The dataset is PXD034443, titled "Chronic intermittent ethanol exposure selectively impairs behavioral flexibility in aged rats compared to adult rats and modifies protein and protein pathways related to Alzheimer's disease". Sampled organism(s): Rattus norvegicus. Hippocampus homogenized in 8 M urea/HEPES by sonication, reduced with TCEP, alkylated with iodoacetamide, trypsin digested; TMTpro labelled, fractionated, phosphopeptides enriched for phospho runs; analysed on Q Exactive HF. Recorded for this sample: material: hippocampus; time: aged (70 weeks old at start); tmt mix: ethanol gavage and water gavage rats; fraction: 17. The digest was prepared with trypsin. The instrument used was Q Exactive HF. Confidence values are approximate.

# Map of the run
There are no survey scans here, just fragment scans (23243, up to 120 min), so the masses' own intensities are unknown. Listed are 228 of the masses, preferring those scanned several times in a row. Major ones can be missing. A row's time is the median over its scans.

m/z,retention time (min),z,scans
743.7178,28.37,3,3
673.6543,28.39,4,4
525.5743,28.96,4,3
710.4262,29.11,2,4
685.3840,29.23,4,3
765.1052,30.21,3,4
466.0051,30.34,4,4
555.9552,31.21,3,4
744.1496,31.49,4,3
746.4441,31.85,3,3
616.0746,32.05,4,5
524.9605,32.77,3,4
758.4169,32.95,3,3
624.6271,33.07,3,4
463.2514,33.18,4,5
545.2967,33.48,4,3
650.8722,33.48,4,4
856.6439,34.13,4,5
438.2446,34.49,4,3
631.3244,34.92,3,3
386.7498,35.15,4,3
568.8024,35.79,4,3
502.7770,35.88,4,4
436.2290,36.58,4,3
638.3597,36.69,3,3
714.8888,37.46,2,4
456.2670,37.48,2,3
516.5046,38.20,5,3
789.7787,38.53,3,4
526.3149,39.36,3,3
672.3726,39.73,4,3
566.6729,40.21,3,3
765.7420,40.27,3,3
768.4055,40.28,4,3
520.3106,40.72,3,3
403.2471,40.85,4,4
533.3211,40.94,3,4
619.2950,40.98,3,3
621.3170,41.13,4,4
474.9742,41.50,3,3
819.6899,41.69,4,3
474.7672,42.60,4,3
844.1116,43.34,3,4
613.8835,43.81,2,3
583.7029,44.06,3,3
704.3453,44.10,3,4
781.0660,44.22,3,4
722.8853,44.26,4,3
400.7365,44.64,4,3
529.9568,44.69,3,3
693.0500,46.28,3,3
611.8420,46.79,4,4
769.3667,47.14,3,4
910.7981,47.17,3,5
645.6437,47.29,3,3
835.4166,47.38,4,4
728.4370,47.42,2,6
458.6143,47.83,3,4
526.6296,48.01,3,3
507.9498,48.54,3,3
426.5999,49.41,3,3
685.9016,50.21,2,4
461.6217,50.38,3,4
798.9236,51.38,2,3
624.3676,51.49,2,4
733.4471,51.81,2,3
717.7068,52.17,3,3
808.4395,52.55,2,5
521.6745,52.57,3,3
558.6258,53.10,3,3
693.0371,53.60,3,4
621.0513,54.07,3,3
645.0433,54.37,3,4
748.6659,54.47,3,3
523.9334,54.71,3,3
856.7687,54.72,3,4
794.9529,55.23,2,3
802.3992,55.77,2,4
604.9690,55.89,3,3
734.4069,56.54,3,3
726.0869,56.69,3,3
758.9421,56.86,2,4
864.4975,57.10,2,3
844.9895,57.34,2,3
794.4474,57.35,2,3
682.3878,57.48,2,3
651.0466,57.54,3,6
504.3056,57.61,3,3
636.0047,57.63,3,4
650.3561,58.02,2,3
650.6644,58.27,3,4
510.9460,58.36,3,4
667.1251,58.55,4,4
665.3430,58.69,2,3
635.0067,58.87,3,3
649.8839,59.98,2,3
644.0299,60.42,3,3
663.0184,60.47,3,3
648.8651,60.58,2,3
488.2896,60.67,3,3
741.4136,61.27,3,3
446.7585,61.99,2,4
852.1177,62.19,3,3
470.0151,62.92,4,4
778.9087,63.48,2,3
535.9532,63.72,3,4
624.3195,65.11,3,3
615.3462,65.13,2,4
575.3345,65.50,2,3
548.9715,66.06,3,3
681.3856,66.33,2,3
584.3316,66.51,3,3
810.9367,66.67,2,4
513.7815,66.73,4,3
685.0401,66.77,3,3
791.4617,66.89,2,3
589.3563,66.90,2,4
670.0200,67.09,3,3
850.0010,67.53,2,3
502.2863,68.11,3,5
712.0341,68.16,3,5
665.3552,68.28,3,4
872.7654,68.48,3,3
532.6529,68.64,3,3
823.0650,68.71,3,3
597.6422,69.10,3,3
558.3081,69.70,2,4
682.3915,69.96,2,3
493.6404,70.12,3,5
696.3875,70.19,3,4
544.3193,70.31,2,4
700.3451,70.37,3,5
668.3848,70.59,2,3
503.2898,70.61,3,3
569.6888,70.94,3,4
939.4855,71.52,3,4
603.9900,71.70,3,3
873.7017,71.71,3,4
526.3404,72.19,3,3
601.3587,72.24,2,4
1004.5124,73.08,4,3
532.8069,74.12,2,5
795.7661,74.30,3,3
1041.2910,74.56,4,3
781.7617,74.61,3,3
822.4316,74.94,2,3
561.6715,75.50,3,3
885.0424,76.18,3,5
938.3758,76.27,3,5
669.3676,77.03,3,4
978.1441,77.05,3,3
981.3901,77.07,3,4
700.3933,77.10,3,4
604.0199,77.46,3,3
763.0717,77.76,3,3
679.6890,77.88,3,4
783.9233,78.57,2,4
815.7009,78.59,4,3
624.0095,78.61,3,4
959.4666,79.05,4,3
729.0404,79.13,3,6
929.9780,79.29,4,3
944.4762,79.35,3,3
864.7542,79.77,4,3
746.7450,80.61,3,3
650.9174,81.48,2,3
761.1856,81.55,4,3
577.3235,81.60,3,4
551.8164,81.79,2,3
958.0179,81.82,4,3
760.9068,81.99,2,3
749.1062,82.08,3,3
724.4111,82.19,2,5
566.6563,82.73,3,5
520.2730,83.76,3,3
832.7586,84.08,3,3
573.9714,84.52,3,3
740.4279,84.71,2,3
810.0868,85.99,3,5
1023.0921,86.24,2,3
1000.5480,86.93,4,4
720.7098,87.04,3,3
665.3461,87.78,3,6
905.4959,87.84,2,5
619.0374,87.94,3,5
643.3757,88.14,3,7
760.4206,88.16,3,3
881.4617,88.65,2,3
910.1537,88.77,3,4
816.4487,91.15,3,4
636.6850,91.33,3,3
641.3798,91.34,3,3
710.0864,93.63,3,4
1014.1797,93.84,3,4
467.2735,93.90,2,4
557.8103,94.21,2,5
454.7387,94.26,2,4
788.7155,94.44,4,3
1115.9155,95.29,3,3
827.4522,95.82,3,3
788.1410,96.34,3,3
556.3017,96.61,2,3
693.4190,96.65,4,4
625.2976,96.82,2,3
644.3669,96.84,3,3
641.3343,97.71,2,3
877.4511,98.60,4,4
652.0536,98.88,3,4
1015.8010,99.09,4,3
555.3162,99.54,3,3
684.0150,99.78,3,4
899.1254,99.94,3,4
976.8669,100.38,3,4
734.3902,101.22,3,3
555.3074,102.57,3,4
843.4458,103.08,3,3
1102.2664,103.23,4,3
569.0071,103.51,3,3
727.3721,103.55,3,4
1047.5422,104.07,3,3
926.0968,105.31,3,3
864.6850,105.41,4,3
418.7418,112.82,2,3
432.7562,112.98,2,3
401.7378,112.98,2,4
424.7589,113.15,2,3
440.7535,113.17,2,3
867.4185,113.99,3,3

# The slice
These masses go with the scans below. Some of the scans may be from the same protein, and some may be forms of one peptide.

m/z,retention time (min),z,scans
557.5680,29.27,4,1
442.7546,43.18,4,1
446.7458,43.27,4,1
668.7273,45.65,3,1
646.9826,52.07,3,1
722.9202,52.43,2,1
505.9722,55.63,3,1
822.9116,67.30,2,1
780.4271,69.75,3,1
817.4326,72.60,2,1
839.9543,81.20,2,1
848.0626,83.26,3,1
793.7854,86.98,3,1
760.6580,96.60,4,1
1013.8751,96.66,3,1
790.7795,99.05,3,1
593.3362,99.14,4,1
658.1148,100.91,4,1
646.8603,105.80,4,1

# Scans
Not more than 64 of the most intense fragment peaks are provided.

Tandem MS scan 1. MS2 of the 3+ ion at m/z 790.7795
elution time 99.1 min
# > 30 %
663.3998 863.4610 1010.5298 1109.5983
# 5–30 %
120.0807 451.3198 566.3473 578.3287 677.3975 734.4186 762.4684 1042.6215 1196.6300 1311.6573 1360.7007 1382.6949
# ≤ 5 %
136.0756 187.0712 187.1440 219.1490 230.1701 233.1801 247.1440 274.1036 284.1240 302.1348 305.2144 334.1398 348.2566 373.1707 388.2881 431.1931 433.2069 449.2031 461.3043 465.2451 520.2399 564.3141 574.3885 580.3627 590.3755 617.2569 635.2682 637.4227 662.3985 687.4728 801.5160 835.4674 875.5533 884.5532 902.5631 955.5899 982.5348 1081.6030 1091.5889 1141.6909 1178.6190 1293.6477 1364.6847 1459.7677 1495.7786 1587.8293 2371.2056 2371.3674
Candidate sequences:
1) (+304.21)-C(+57.02)LVGEFVSDALLVPDK(+304.21) (prob. 0.99)
From: Amyloid-beta precursor protein (App, P08592)
Peak assignments:
mz,ion
451.3198,y1
566.3473,y2
663.3998,y3
762.4684,y4
875.5533,y5
465.2451,b1
578.3287,b2
677.3975,b3
734.4186,b4
863.4610,b5
1010.5298,b6
1109.5983,b7
1196.6300,b8
1311.6573,b9
1382.6949,b10
1495.7786,b11
1091.5889,b7-H2O
1178.6190,b8-H2O
1293.6477,b9-H2O
1364.6847,b10-H2O
835.4674,a5
982.5348,a6
1081.6030,a7
187.0712,int(GE)
219.1490,int(FV-CO)
247.1440,int(FV)
274.1036,int(SDA)
284.1240,int(VSD-H2O)
302.1348,int(VSD)
334.1398,int(GEF)
373.1707,int(VSDA)
433.2069,int(VGEF)
449.2031,int(FVSD)
120.0807,immonium F
305.2144,intact tag

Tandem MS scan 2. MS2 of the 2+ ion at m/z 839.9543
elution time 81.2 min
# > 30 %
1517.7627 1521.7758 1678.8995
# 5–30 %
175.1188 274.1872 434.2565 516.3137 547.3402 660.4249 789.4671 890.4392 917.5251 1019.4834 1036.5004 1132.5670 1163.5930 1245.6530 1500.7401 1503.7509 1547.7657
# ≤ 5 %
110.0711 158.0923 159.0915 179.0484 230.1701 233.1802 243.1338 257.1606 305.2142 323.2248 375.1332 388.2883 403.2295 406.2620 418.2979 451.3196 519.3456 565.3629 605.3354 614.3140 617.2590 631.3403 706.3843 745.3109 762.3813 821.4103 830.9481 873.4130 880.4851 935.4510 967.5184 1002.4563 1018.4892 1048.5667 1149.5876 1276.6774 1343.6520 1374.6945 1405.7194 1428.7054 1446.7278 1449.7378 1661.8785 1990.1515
Candidate sequences:
1) (+304.21)-ELLEQMDLEVR (prob. 0.99)
From: Vesicle transport through interaction with t-SNAREs homolog 1A (Vti1a, Q9JI51)
Peak assignments:
mz,ion
175.1188,y1
274.1872,y2
403.2295,y3
516.3137,y4
631.3403,y5
762.3813,y6
890.4392,y7
1019.4834,y8
1132.5670,y9
1245.6530,y10
434.2565,b1
547.3402,b2
660.4249,b3
789.4671,b4
917.5251,b5
1048.5667,b6
1163.5930,b7
1276.6774,b8
1405.7194,b9
158.0923,y1-NH3
257.1606,y2-NH3
614.3140,y5-NH3
873.4130,y7-NH3
1002.4563,y8-NH3
406.2620,a1
519.3456,a2
830.9481,p-H2O++
1678.8995,p
375.1332,int(QMD)
305.2142,intact tag
Probable second peptide in the scan: (+304.21)-WNTDNTLGTEISWENK(+304.21)/3 at m/z 839.44, with y1 451.3196, y2 565.3629, b2 605.3354, b3 706.3843, b4 821.4103, y4 880.4851, b5 935.4510, y5 967.5184, b6 1036.5004, b7 1149.5876

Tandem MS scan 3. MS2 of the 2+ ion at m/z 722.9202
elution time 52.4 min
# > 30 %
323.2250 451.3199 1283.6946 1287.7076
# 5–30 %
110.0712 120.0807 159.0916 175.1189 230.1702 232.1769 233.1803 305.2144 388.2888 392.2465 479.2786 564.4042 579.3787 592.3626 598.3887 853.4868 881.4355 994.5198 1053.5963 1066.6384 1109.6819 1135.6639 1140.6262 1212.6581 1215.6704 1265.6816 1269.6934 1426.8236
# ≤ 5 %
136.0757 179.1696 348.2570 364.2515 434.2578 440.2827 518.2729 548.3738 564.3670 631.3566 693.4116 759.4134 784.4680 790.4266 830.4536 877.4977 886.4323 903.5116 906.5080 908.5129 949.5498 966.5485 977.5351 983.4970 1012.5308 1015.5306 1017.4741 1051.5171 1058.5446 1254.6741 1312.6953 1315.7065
Candidate sequences:
1) (+304.21)-SSLEC(+57.02)LK(+304.21) (prob. 0.98)
From: F-box and WD repeat domain containing 11 (Fbxw11, A0A8I6GIW9)
Peak assignments:
mz,ion
451.3199,y1
564.4042,y2
1053.5963,y6
392.2465,b1
479.2786,b2
592.3626,b3
881.4355,b5
994.5198,b6
364.2515,a1
564.3670,a3
305.2144,intact tag

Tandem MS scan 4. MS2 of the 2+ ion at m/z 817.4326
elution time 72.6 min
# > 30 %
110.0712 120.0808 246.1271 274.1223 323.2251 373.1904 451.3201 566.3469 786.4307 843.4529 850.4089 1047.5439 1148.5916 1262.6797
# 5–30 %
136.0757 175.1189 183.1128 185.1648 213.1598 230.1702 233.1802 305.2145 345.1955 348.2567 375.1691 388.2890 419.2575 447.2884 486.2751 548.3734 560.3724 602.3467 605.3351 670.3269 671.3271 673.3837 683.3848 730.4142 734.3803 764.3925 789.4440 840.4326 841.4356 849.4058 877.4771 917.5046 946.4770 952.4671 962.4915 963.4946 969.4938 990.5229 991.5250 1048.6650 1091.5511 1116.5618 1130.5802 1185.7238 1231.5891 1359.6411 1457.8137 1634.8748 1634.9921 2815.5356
Candidate sequences:
1) C(+57.02)LVLTGFGGYDK(+304.21) (prob. 0.99)
From: Synaptic vesicle membrane protein VAT-1 homolog (Vat1, Q3MIE4)
Peak assignments:
mz,ion
451.3201,y1
566.3469,y2
786.4307,y4
843.4529,y5
990.5229,y6
1047.5439,y7
1148.5916,y8
274.1223,b2
373.1904,b3
486.2751,b4
1130.5802,y8-H2O
246.1271,a2
345.1955,a3
185.1648,int(LV-CO)
213.1598,int(LV)
120.0808,immonium F
136.0757,immonium Y
305.2145,intact tag

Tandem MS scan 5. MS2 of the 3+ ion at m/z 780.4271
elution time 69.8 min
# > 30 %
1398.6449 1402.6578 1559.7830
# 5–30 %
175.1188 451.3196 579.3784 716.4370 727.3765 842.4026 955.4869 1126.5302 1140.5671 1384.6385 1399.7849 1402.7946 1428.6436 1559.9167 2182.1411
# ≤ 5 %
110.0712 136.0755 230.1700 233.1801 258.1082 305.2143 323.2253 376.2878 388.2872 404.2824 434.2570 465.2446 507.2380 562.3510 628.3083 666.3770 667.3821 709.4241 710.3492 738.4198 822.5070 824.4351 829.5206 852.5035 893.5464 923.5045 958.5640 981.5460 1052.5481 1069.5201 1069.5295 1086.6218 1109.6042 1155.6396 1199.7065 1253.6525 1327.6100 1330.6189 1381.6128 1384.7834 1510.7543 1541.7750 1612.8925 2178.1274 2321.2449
Candidate sequences:
1) (+304.21)-C(+57.02)YVDINALQELHQK(+304.21) (prob. 0.99)
From: Tetratricopeptide repeat protein 39C (Ttc39c, Q0VGK2)
Peak assignments:
mz,ion
451.3196,y1
579.3784,y2
716.4370,y3
829.5206,y4
958.5640,y5
1086.6218,y6
1199.7065,y7
1384.7834,y9
1612.8925,y11
465.2446,b1
628.3083,b2
727.3765,b3
842.4026,b4
955.4869,b5
1069.5295,b6
1140.5671,b7
1253.6525,b8
1510.7543,b10
562.3510,y2-NH3
110.0712,immonium H
136.0755,immonium Y
305.2143,intact tag

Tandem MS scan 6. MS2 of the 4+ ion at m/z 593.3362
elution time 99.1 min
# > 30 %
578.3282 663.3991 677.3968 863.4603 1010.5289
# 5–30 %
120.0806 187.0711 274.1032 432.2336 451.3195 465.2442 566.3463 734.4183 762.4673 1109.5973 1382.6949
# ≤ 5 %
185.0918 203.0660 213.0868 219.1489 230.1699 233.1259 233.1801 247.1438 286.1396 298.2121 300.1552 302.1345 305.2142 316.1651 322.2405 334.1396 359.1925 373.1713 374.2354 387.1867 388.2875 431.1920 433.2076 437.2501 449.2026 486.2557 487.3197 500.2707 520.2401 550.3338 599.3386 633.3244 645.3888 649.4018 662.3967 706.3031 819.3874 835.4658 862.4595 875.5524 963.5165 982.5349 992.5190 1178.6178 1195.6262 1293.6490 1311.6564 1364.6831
The same neutral mass as scan 1, in a different charge state and at about the same time. Recurring here: scan 1's b7, b9, b10, y1, y2, y3, y4 and y5.
Candidate sequences:
1) (+304.21)-C(+57.02)LVGEFVSDALLVPDK(+304.21) (prob. 0.99)
From: Amyloid-beta precursor protein (App, P08592)
Peak assignments:
mz,ion
451.3195,y1
566.3463,y2
663.3991,y3
762.4673,y4
875.5524,y5
465.2442,b1
578.3282,b2
677.3968,b3
734.4183,b4
863.4603,b5
1010.5289,b6
1109.5973,b7
1311.6564,b9
1382.6949,b10
645.3888,y3-H2O
992.5190,b6-H2O
1178.6178,b8-H2O
1293.6490,b9-H2O
1364.6831,b10-H2O
437.2501,a1
550.3338,a2
649.4018,a3
835.4658,a5
982.5349,a6
185.0918,int(PD-CO)
187.0711,int(GE)
203.0660,int(SD)
213.0868,int(PD)
219.1489,int(FV-CO)
247.1438,int(FV)
274.1032,int(SDA)
286.1396,int(VGE)
298.2121,int(ALL)
300.1552,int(DAL)
302.1345,int(VSD)
334.1396,int(GEF)
373.1713,int(VSDA)
387.1867,int(SDAL)
433.2076,int(VGEF)
449.2026,int(FVSD)
120.0806,immonium F
305.2142,intact tag

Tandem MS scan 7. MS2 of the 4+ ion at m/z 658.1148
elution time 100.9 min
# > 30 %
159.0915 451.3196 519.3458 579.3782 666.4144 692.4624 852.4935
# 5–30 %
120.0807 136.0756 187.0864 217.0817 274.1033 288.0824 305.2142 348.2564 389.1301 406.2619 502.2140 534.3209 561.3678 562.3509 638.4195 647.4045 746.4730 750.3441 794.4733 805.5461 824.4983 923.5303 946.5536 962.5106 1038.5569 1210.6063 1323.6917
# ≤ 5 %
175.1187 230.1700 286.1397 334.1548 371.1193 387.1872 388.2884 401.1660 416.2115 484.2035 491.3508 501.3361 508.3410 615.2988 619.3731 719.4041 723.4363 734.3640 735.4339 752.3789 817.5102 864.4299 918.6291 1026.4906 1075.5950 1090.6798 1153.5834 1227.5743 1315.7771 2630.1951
Candidate sequences:
1) (+304.21)-TIFWADDGLDTGDLLLQK(+304.21) (prob. 0.99)
From: Cytosolic 10-formyltetrahydrofolate dehydrogenase (Aldh1l1, P28037)
Peak assignments:
mz,ion
451.3196,y1
579.3782,y2
692.4624,y3
805.5461,y4
918.6291,y5
1090.6798,y7
406.2619,b1
519.3458,b2
666.4144,b3
852.4935,b4
923.5303,b5
1038.5569,b6
1153.5834,b7
1210.6063,b8
1323.6917,b9
561.3678,y2-H2O
562.3509,y2-NH3
501.3361,b2-H2O
491.3508,a2
638.4195,a3
824.4983,a4
217.0817,int(DT)
274.1033,int(DTG)
286.1397,int(DGL)
288.0824,int(DDG)
334.1548,int(FW)
387.1872,int(GLDT)
389.1301,int(DTGD)
401.1660,int(DDGL)
120.0807,immonium F
159.0915,immonium W
305.2142,intact tag

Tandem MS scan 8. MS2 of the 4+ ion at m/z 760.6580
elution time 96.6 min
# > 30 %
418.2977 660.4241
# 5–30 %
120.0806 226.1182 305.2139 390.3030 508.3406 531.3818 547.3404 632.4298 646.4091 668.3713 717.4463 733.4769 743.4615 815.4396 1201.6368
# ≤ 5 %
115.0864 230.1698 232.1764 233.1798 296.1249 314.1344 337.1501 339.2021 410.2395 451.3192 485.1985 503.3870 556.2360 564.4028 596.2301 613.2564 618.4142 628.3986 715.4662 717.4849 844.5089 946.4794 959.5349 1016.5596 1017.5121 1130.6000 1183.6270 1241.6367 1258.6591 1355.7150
Candidate sequences:
1) (+304.21)-LEVPTDGNAGLLAEPQIAMFC(+57.02)GK(+304.21) (prob. 0.99)
From: Amyloid-beta precursor protein (App, P08592)
Peak assignments:
mz,ion
451.3192,y1
508.3406,y2
668.3713,y3
815.4396,y4
946.4794,y5
1017.5121,y6
1355.7150,y9
418.2977,b1
547.3404,b2
646.4091,b3
743.4615,b4
844.5089,b5
959.5349,b6
1016.5596,b7
1130.6000,b8
1201.6368,b9
1258.6591,b10
628.3986,b3-H2O
1183.6270,b9-H2O
1241.6367,b10-NH3
390.3030,a1
618.4142,a3
715.4662,a4
226.1182,int(PQ)
296.1249,int(PTD-H2O)
314.1344,int(PTD)
339.2021,int(PQI)
410.2395,int(PQIA)
485.1985,int(PTDGN)
556.2360,int(PTDGNA)
120.0806,immonium F
305.2139,intact tag

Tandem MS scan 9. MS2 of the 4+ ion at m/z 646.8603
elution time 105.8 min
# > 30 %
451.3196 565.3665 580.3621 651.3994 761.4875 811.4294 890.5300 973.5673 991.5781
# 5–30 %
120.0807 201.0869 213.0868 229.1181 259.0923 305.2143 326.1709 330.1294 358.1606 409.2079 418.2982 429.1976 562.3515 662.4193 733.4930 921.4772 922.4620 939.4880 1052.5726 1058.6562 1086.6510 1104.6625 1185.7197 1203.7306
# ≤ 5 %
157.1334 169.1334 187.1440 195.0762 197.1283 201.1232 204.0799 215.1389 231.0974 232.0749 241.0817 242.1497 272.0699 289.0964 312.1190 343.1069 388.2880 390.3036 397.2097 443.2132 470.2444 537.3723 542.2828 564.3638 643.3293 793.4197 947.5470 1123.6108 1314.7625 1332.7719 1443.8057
Candidate sequences:
1) (+304.21)-IFPVETLVEEAIQC(+57.02)AEK(+304.21) (prob. 0.99)
From: Enoyl-CoA hydratase, mitochondrial (Echs1, P14604)
Peak assignments:
mz,ion
451.3196,y1
580.3621,y2
651.3994,y3
811.4294,y4
939.4880,y5
470.2444,y5++
1052.5726,y6
1123.6108,y7
418.2982,b1
565.3665,b2
662.4193,b3
761.4875,b4
890.5300,b5
991.5781,b6
1104.6625,b7
1203.7306,b8
1332.7719,b9
562.3515,y2-H2O
793.4197,y4-H2O
397.2097,y4-H2O++
921.4772,y5-H2O
922.4620,y5-NH3
973.5673,b6-H2O
1086.6510,b7-H2O
1185.7197,b8-H2O
1314.7625,b9-H2O
1443.8057,b10-H2O
390.3036,a1
537.3723,a2
733.4930,a4
169.1334,int(PV-CO)
187.1440,int(TL-CO)
197.1283,int(PV)
201.0869,int(EA)
201.1232,int(VE-CO)
204.0799,int(C(+57.02)A-CO)
213.0868,int(ET-H2O)
215.1389,int(TL)
229.1181,int(VE)
231.0974,int(ET)
232.0749,int(C(+57.02)A)
241.0817,int(EE-H2O)
242.1497,int(IQ)
259.0923,int(EE)
289.0964,int(QC(+57.02))
312.1190,int(EEA-H2O)
326.1709,int(PVE)
330.1294,int(EEA)
358.1606,int(VEE)
429.1976,int(VEEA)
443.2132,int(EEAI)
120.0807,immonium F
305.2143,intact tag

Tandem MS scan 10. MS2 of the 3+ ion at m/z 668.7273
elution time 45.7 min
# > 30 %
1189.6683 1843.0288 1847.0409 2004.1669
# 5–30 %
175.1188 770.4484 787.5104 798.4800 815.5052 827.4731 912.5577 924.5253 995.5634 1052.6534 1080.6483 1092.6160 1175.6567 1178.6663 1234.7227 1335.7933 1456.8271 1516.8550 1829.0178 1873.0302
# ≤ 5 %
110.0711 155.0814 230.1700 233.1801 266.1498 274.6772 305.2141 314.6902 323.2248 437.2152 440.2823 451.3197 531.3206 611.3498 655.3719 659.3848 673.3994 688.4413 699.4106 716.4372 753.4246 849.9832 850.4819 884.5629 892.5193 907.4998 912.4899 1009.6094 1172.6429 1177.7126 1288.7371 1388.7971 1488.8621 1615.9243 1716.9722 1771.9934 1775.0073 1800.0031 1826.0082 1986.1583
Candidate sequences:
1) (+304.21)-SRPAVPPAPGPGQVTLR (prob. 0.99)
From: Synaptic vesicle membrane protein VAT-1 homolog (Vat1, Q3MIE4)
Peak assignments:
mz,ion
175.1188,y1
673.3994,y6
770.4484,y7
827.4731,y8
924.5253,y9
995.5634,y10
1092.6160,y11
1189.6683,y12
1288.7371,y13
1456.8271,y15
274.6772,b2++
716.4372,b4
815.5052,b5
912.5577,b6
1009.6094,b7
1080.6483,b8
1234.7227,b10
1388.7971,b12
1516.8550,b13
1615.9243,b14
1716.9722,b15
753.4246,y7-NH3
907.4998,y9-NH3
1172.6429,y12-NH3
531.3206,b2-NH3
314.6902,b3-NH3++
699.4106,b4-NH3
798.4800,b5-NH3
849.9832,b15-H2O++
850.4819,b15-NH3++
688.4413,a4
787.5104,a5
884.5629,a6
1052.6534,a8
1488.8621,a13
2004.1669,p
266.1498,int(PPA)
437.2152,int(PGPGQ)
305.2141,intact tag

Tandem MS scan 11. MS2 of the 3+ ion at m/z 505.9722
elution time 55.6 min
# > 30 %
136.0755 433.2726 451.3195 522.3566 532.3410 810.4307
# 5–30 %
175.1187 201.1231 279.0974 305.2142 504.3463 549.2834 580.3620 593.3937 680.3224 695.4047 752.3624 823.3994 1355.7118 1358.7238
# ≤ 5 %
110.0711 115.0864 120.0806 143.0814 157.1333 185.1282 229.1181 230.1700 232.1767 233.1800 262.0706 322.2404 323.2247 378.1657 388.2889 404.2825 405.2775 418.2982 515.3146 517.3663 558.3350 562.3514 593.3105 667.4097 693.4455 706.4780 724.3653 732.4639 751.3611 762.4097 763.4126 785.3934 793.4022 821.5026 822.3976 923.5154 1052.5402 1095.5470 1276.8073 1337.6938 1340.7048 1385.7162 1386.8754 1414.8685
Candidate sequences:
1) (+304.21)-QVYDIAAK(+304.21) (prob. 0.99)
From: Alkyldihydroxyacetonephosphate synthase, peroxisomal (Agps, Q9EQR2)
Peak assignments:
mz,ion
451.3195,y1
522.3566,y2
593.3937,y3
706.4780,y4
821.5026,y5
433.2726,b1
532.3410,b2
695.4047,b3
810.4307,b4
923.5154,b5
515.3146,b2-NH3
793.4022,b4-NH3
405.2775,a1
504.3463,a2
667.4097,a3
115.0864,int(AA-CO)
143.0814,int(AA)
157.1333,int(IA-CO)
185.1282,int(IA)
201.1231,int(DI-CO)
229.1181,int(DI)
279.0974,int(YD)
378.1657,int(VYD)
136.0755,immonium Y
305.2142,intact tag

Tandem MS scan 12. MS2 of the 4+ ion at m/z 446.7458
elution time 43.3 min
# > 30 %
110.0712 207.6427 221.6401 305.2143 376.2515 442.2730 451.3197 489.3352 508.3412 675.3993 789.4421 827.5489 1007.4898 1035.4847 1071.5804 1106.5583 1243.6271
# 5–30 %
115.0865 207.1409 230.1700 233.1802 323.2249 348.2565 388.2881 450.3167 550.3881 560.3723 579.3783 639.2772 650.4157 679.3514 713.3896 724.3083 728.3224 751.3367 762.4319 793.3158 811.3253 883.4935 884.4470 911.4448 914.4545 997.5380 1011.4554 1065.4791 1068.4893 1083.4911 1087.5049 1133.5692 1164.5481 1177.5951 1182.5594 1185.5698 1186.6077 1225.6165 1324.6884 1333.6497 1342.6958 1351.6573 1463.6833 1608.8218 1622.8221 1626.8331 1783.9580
Candidate sequences: none found

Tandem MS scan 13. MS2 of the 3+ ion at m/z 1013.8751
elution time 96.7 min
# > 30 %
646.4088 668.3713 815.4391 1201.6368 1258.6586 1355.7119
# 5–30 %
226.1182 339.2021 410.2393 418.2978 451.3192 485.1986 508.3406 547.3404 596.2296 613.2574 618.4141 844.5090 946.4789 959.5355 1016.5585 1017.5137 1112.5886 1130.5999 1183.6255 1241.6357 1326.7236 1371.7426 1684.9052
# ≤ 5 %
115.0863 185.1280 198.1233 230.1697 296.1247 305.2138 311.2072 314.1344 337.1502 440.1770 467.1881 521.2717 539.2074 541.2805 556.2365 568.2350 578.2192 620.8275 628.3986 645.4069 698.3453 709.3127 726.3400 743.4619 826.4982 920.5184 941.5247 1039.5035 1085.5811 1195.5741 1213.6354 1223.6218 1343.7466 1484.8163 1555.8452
Same neutral mass as scan 8, at another charge and at about the same time. The peaks in common include that scan's b10, y1, y2, y3, y4, y5, y6 and y9.
Candidate sequences:
1) (+304.21)-LEVPTDGNAGLLAEPQIAMFC(+57.02)GK(+304.21) (prob. 0.99)
From: Amyloid-beta precursor protein (App, P08592)
Peak assignments:
mz,ion
451.3192,y1
508.3406,y2
668.3713,y3
815.4391,y4
946.4789,y5
1017.5137,y6
1355.7119,y9
418.2978,b1
547.3404,b2
646.4088,b3
743.4619,b4
844.5090,b5
959.5355,b6
1016.5585,b7
1130.5999,b8
1201.6368,b9
1258.6586,b10
1371.7426,b11
1484.8163,b12
1684.9052,b14
628.3986,b3-H2O
826.4982,b5-H2O
941.5247,b6-H2O
1112.5886,b8-H2O
1183.6255,b9-H2O
1241.6357,b10-NH3
618.4141,a3
1343.7466,a11
185.1280,int(LA)
198.1233,int(PQ-CO)
226.1182,int(PQ)
296.1247,int(PTD-H2O)
314.1344,int(PTD)
339.2021,int(PQI)
410.2393,int(PQIA)
485.1986,int(PTDGN)
541.2805,int(PQIAM)
556.2365,int(PTDGNA)
305.2138,intact tag

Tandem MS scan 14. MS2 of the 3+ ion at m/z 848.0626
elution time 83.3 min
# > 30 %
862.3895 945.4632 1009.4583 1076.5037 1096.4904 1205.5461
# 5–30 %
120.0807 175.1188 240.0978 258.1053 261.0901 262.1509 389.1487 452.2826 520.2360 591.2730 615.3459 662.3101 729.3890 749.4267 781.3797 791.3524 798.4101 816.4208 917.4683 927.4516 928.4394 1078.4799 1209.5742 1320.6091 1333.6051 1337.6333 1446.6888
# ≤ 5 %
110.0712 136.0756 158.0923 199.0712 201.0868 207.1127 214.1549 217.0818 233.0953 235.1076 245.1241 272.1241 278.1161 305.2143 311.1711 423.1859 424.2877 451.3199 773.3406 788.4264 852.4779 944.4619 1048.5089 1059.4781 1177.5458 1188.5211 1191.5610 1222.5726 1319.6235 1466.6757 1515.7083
Candidate sequences:
1) (+304.21)-FYNSEMEQLSFAEAAEESR (prob. 0.99)
From: Serpin family B member 9 (Serpinb9, A0A8I6A0T8)
Peak assignments:
mz,ion
175.1188,y1
262.1509,y2
520.2360,y4
591.2730,y5
662.3101,y6
791.3524,y7
862.3895,y8
1009.4583,y9
1096.4904,y10
1209.5742,y11
1337.6333,y12
1466.6757,y13
452.2826,b1
615.3459,b2
729.3890,b3
816.4208,b4
945.4632,b5
1076.5037,b6
1205.5461,b7
1333.6051,b8
1446.6888,b9
158.0923,y1-NH3
245.1241,y2-NH3
773.3406,y7-H2O
423.1859,y8-NH3++
1078.4799,y10-H2O
1191.5610,y11-H2O
1319.6235,y12-H2O
1320.6091,y12-NH3
798.4101,b4-H2O
927.4516,b5-H2O
928.4394,b5-NH3
1059.4781,b6-NH3
1188.5211,b7-NH3
1515.7083,b10-H2O
424.2877,a1
788.4264,a4
917.4683,a5
1048.5089,a6
1177.5458,a7
199.0712,int(SE-H2O)
201.0868,int(AE)
207.1127,int(SF-CO)
217.0818,int(SE)
233.0953,int(EM-CO)
235.1076,int(SF)
261.0901,int(EM)
272.1241,int(AEA)
389.1487,int(MEQ)
120.0807,immonium F
136.0756,immonium Y
305.2143,intact tag

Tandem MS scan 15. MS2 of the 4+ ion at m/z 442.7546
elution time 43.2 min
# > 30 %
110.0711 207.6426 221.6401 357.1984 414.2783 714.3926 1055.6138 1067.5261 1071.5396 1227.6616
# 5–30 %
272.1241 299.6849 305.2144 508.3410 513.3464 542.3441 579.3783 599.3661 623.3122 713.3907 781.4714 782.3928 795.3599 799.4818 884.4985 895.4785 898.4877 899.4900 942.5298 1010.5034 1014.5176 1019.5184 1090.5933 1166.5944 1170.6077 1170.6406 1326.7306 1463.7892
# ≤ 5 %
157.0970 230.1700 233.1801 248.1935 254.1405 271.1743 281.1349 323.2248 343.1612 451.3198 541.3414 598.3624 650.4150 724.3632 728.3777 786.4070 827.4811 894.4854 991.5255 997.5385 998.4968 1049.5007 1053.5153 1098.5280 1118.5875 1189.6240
Candidate sequences: unidentified

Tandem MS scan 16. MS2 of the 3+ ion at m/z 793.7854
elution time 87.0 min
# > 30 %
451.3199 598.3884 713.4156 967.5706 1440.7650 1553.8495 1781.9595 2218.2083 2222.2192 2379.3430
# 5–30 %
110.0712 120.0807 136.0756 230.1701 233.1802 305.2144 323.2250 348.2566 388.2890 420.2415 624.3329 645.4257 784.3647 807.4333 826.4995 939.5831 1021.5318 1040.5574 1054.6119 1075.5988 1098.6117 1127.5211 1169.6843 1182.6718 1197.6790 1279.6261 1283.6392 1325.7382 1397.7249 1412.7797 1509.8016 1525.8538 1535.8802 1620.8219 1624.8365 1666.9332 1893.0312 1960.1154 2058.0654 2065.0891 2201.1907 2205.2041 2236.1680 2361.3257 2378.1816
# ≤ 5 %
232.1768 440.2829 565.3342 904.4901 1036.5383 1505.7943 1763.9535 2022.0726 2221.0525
Candidate sequences:
1) (+304.21)-DK(+304.21)DMVQDLLDFK(+304.21) (prob. 0.99)
From: a variant or close relative of Cullin-4B (Cul4b, A6JMK5)
Peak assignments:
mz,ion
451.3199,y1
598.3884,y2
713.4156,y3
826.4995,y4
939.5831,y5
1054.6119,y6
1182.6718,y7
1412.7797,y9
1960.1154,y11
420.2415,b1
967.5706,b3
1098.6117,b4
1197.6790,b5
1325.7382,b6
1440.7650,b7
1553.8495,b8
1666.9332,b9
1781.9595,b10
1509.8016,y10-H2O
1763.9535,b10-H2O
1169.6843,a5
1525.8538,a8
2379.3430,p
120.0807,immonium F
305.2144,intact tag

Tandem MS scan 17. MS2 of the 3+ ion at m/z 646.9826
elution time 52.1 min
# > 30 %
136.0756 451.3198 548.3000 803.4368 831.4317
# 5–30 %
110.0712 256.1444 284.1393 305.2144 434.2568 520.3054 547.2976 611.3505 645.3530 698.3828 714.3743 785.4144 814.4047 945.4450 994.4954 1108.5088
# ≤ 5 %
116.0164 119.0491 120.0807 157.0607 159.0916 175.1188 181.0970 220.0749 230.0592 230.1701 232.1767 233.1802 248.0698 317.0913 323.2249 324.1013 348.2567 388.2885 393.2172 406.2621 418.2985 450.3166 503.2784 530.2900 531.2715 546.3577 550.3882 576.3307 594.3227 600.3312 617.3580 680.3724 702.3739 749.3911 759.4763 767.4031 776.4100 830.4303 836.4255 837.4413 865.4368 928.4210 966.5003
Candidate sequences:
1) (+304.21)-ENPWYC(+57.02)SSC(+57.02)K(+304.21) (prob. 0.99)
From: Ubiquitin carboxyl-terminal hydrolase 11 (Usp11, Q5D006)
Peak assignments:
mz,ion
451.3198,y1
611.3505,y2
698.3828,y3
785.4144,y4
945.4450,y5
1108.5088,y6
434.2568,b1
548.3000,b2
645.3530,b3
831.4317,b4
994.4954,b5
594.3227,y2-NH3
680.3724,y3-H2O
767.4031,y4-H2O
928.4210,y5-NH3
530.2900,b2-H2O
531.2715,b2-NH3
814.4047,b4-NH3
406.2621,a1
520.3054,a2
617.3580,a3
803.4368,a4
966.5003,a5
220.0749,int(C(+57.02)S-CO)
230.0592,int(C(+57.02)S-H2O)
248.0698,int(C(+57.02)S)
256.1444,int(PW-CO)
284.1393,int(PW)
324.1013,int(YC(+57.02))
136.0756,immonium Y
159.0916,immonium W
305.2144,intact tag

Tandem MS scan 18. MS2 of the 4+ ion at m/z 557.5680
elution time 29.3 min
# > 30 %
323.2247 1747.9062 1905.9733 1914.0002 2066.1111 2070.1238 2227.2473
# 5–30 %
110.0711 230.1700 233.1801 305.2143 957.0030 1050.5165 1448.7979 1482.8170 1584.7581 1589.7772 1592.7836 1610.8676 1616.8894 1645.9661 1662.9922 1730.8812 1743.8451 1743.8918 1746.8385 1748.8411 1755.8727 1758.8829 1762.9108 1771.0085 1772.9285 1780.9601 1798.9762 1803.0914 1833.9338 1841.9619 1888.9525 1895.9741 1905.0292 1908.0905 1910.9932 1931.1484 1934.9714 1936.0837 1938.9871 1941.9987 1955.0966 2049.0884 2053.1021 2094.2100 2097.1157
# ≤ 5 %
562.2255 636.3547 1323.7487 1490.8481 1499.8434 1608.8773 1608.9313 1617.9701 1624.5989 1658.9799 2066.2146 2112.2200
Candidate sequences: no reliable match

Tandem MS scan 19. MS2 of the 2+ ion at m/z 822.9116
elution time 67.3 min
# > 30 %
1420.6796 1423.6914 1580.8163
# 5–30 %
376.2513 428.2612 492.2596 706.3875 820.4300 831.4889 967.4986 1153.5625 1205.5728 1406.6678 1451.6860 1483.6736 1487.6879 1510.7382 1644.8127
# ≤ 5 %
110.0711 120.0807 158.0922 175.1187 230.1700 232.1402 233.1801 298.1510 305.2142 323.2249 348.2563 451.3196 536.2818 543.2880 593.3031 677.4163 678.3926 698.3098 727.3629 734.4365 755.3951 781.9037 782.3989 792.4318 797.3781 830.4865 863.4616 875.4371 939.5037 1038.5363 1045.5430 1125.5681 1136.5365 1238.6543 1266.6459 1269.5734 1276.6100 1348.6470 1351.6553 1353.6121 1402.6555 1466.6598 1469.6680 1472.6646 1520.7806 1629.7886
Candidate sequences:
1) (+304.21)-AC(+57.02)GLNFADLM(+15.99)GR (prob. 0.99)
From: Synaptic vesicle membrane protein VAT-1 homolog (Vat1, Q3MIE4)
Peak assignments:
mz,ion
175.1187,y1
232.1402,y2
492.2596,y4
1269.5734,y11
376.2513,b1
536.2818,b2
593.3031,b3
706.3875,b4
820.4300,b5
967.4986,b6
1038.5363,b7
1153.5625,b8
1266.6459,b9
158.0922,y1-NH3
428.2612,y4-CH4SO
543.2880,y5-CH4SO
875.4371,y8-CH4SO
1045.5430,y10-CH4SO
1205.5728,y11-CH4SO
1136.5365,b8-NH3
348.2563,a1
678.3926,a4
792.4318,a5
939.5037,a6
1125.5681,a8
1238.6543,a9
1644.8127,p
120.0807,immonium F
305.2142,intact tag

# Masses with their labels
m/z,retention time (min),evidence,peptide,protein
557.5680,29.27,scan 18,unknown,-
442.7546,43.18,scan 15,unknown,-
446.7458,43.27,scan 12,unknown,-
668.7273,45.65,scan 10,(+304.21)-SRPAVPPAPGPGQVTLR,Vat1
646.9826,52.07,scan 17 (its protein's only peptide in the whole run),(+304.21)-ENPWYC(+57.02)SSC(+57.02)K(+304.21),Usp11 (rests on one peptide)
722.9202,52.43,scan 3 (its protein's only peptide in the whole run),(+304.21)-SSLEC(+57.02)LK(+304.21),Fbxw11 (rests on one peptide)
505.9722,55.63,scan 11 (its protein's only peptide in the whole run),(+304.21)-QVYDIAAK(+304.21),Agps (rests on one peptide)
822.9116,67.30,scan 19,(+304.21)-AC(+57.02)GLNFADLM(+15.99)GR,Vat1
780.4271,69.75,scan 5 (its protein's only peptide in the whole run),(+304.21)-C(+57.02)YVDINALQELHQK(+304.21),Ttc39c (rests on one peptide)
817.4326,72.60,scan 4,C(+57.02)LVLTGFGGYDK(+304.21),Vat1
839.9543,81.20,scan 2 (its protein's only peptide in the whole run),(+304.21)-ELLEQMDLEVR,Vti1a (rests on one peptide)
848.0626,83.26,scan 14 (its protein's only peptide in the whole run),(+304.21)-FYNSEMEQLSFAEAAEESR,Serpinb9 (rests on one peptide)
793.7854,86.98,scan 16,(+304.21)-DK(+304.21)DMVQDLLDFK(+304.21),a variant or close relative of Cul4b
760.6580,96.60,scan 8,(+304.21)-LEVPTDGNAGLLAEPQIAMFC(+57.02)GK(+304.21),App
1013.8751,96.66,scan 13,(+304.21)-LEVPTDGNAGLLAEPQIAMFC(+57.02)GK(+304.21),App
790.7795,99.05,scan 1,(+304.21)-C(+57.02)LVGEFVSDALLVPDK(+304.21),App
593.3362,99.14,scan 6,(+304.21)-C(+57.02)LVGEFVSDALLVPDK(+304.21),App
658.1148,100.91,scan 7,(+304.21)-TIFWADDGLDTGDLLLQK(+304.21),Aldh1l1
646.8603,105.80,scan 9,(+304.21)-IFPVETLVEEAIQC(+57.02)AEK(+304.21),Echs1

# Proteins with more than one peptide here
- Scans 1, 6, 8 and 13: 2 peptides of Amyloid-beta precursor protein (App, P08592). These scans cover residues 18-40 and 117-132 of its 770 residues.
- Scans 4, 10 and 19: 3 peptides of Synaptic vesicle membrane protein VAT-1 homolog (Vat1, Q3MIE4). These scans cover residues 61-72, 77-93 and 96-107 of its 404 residues.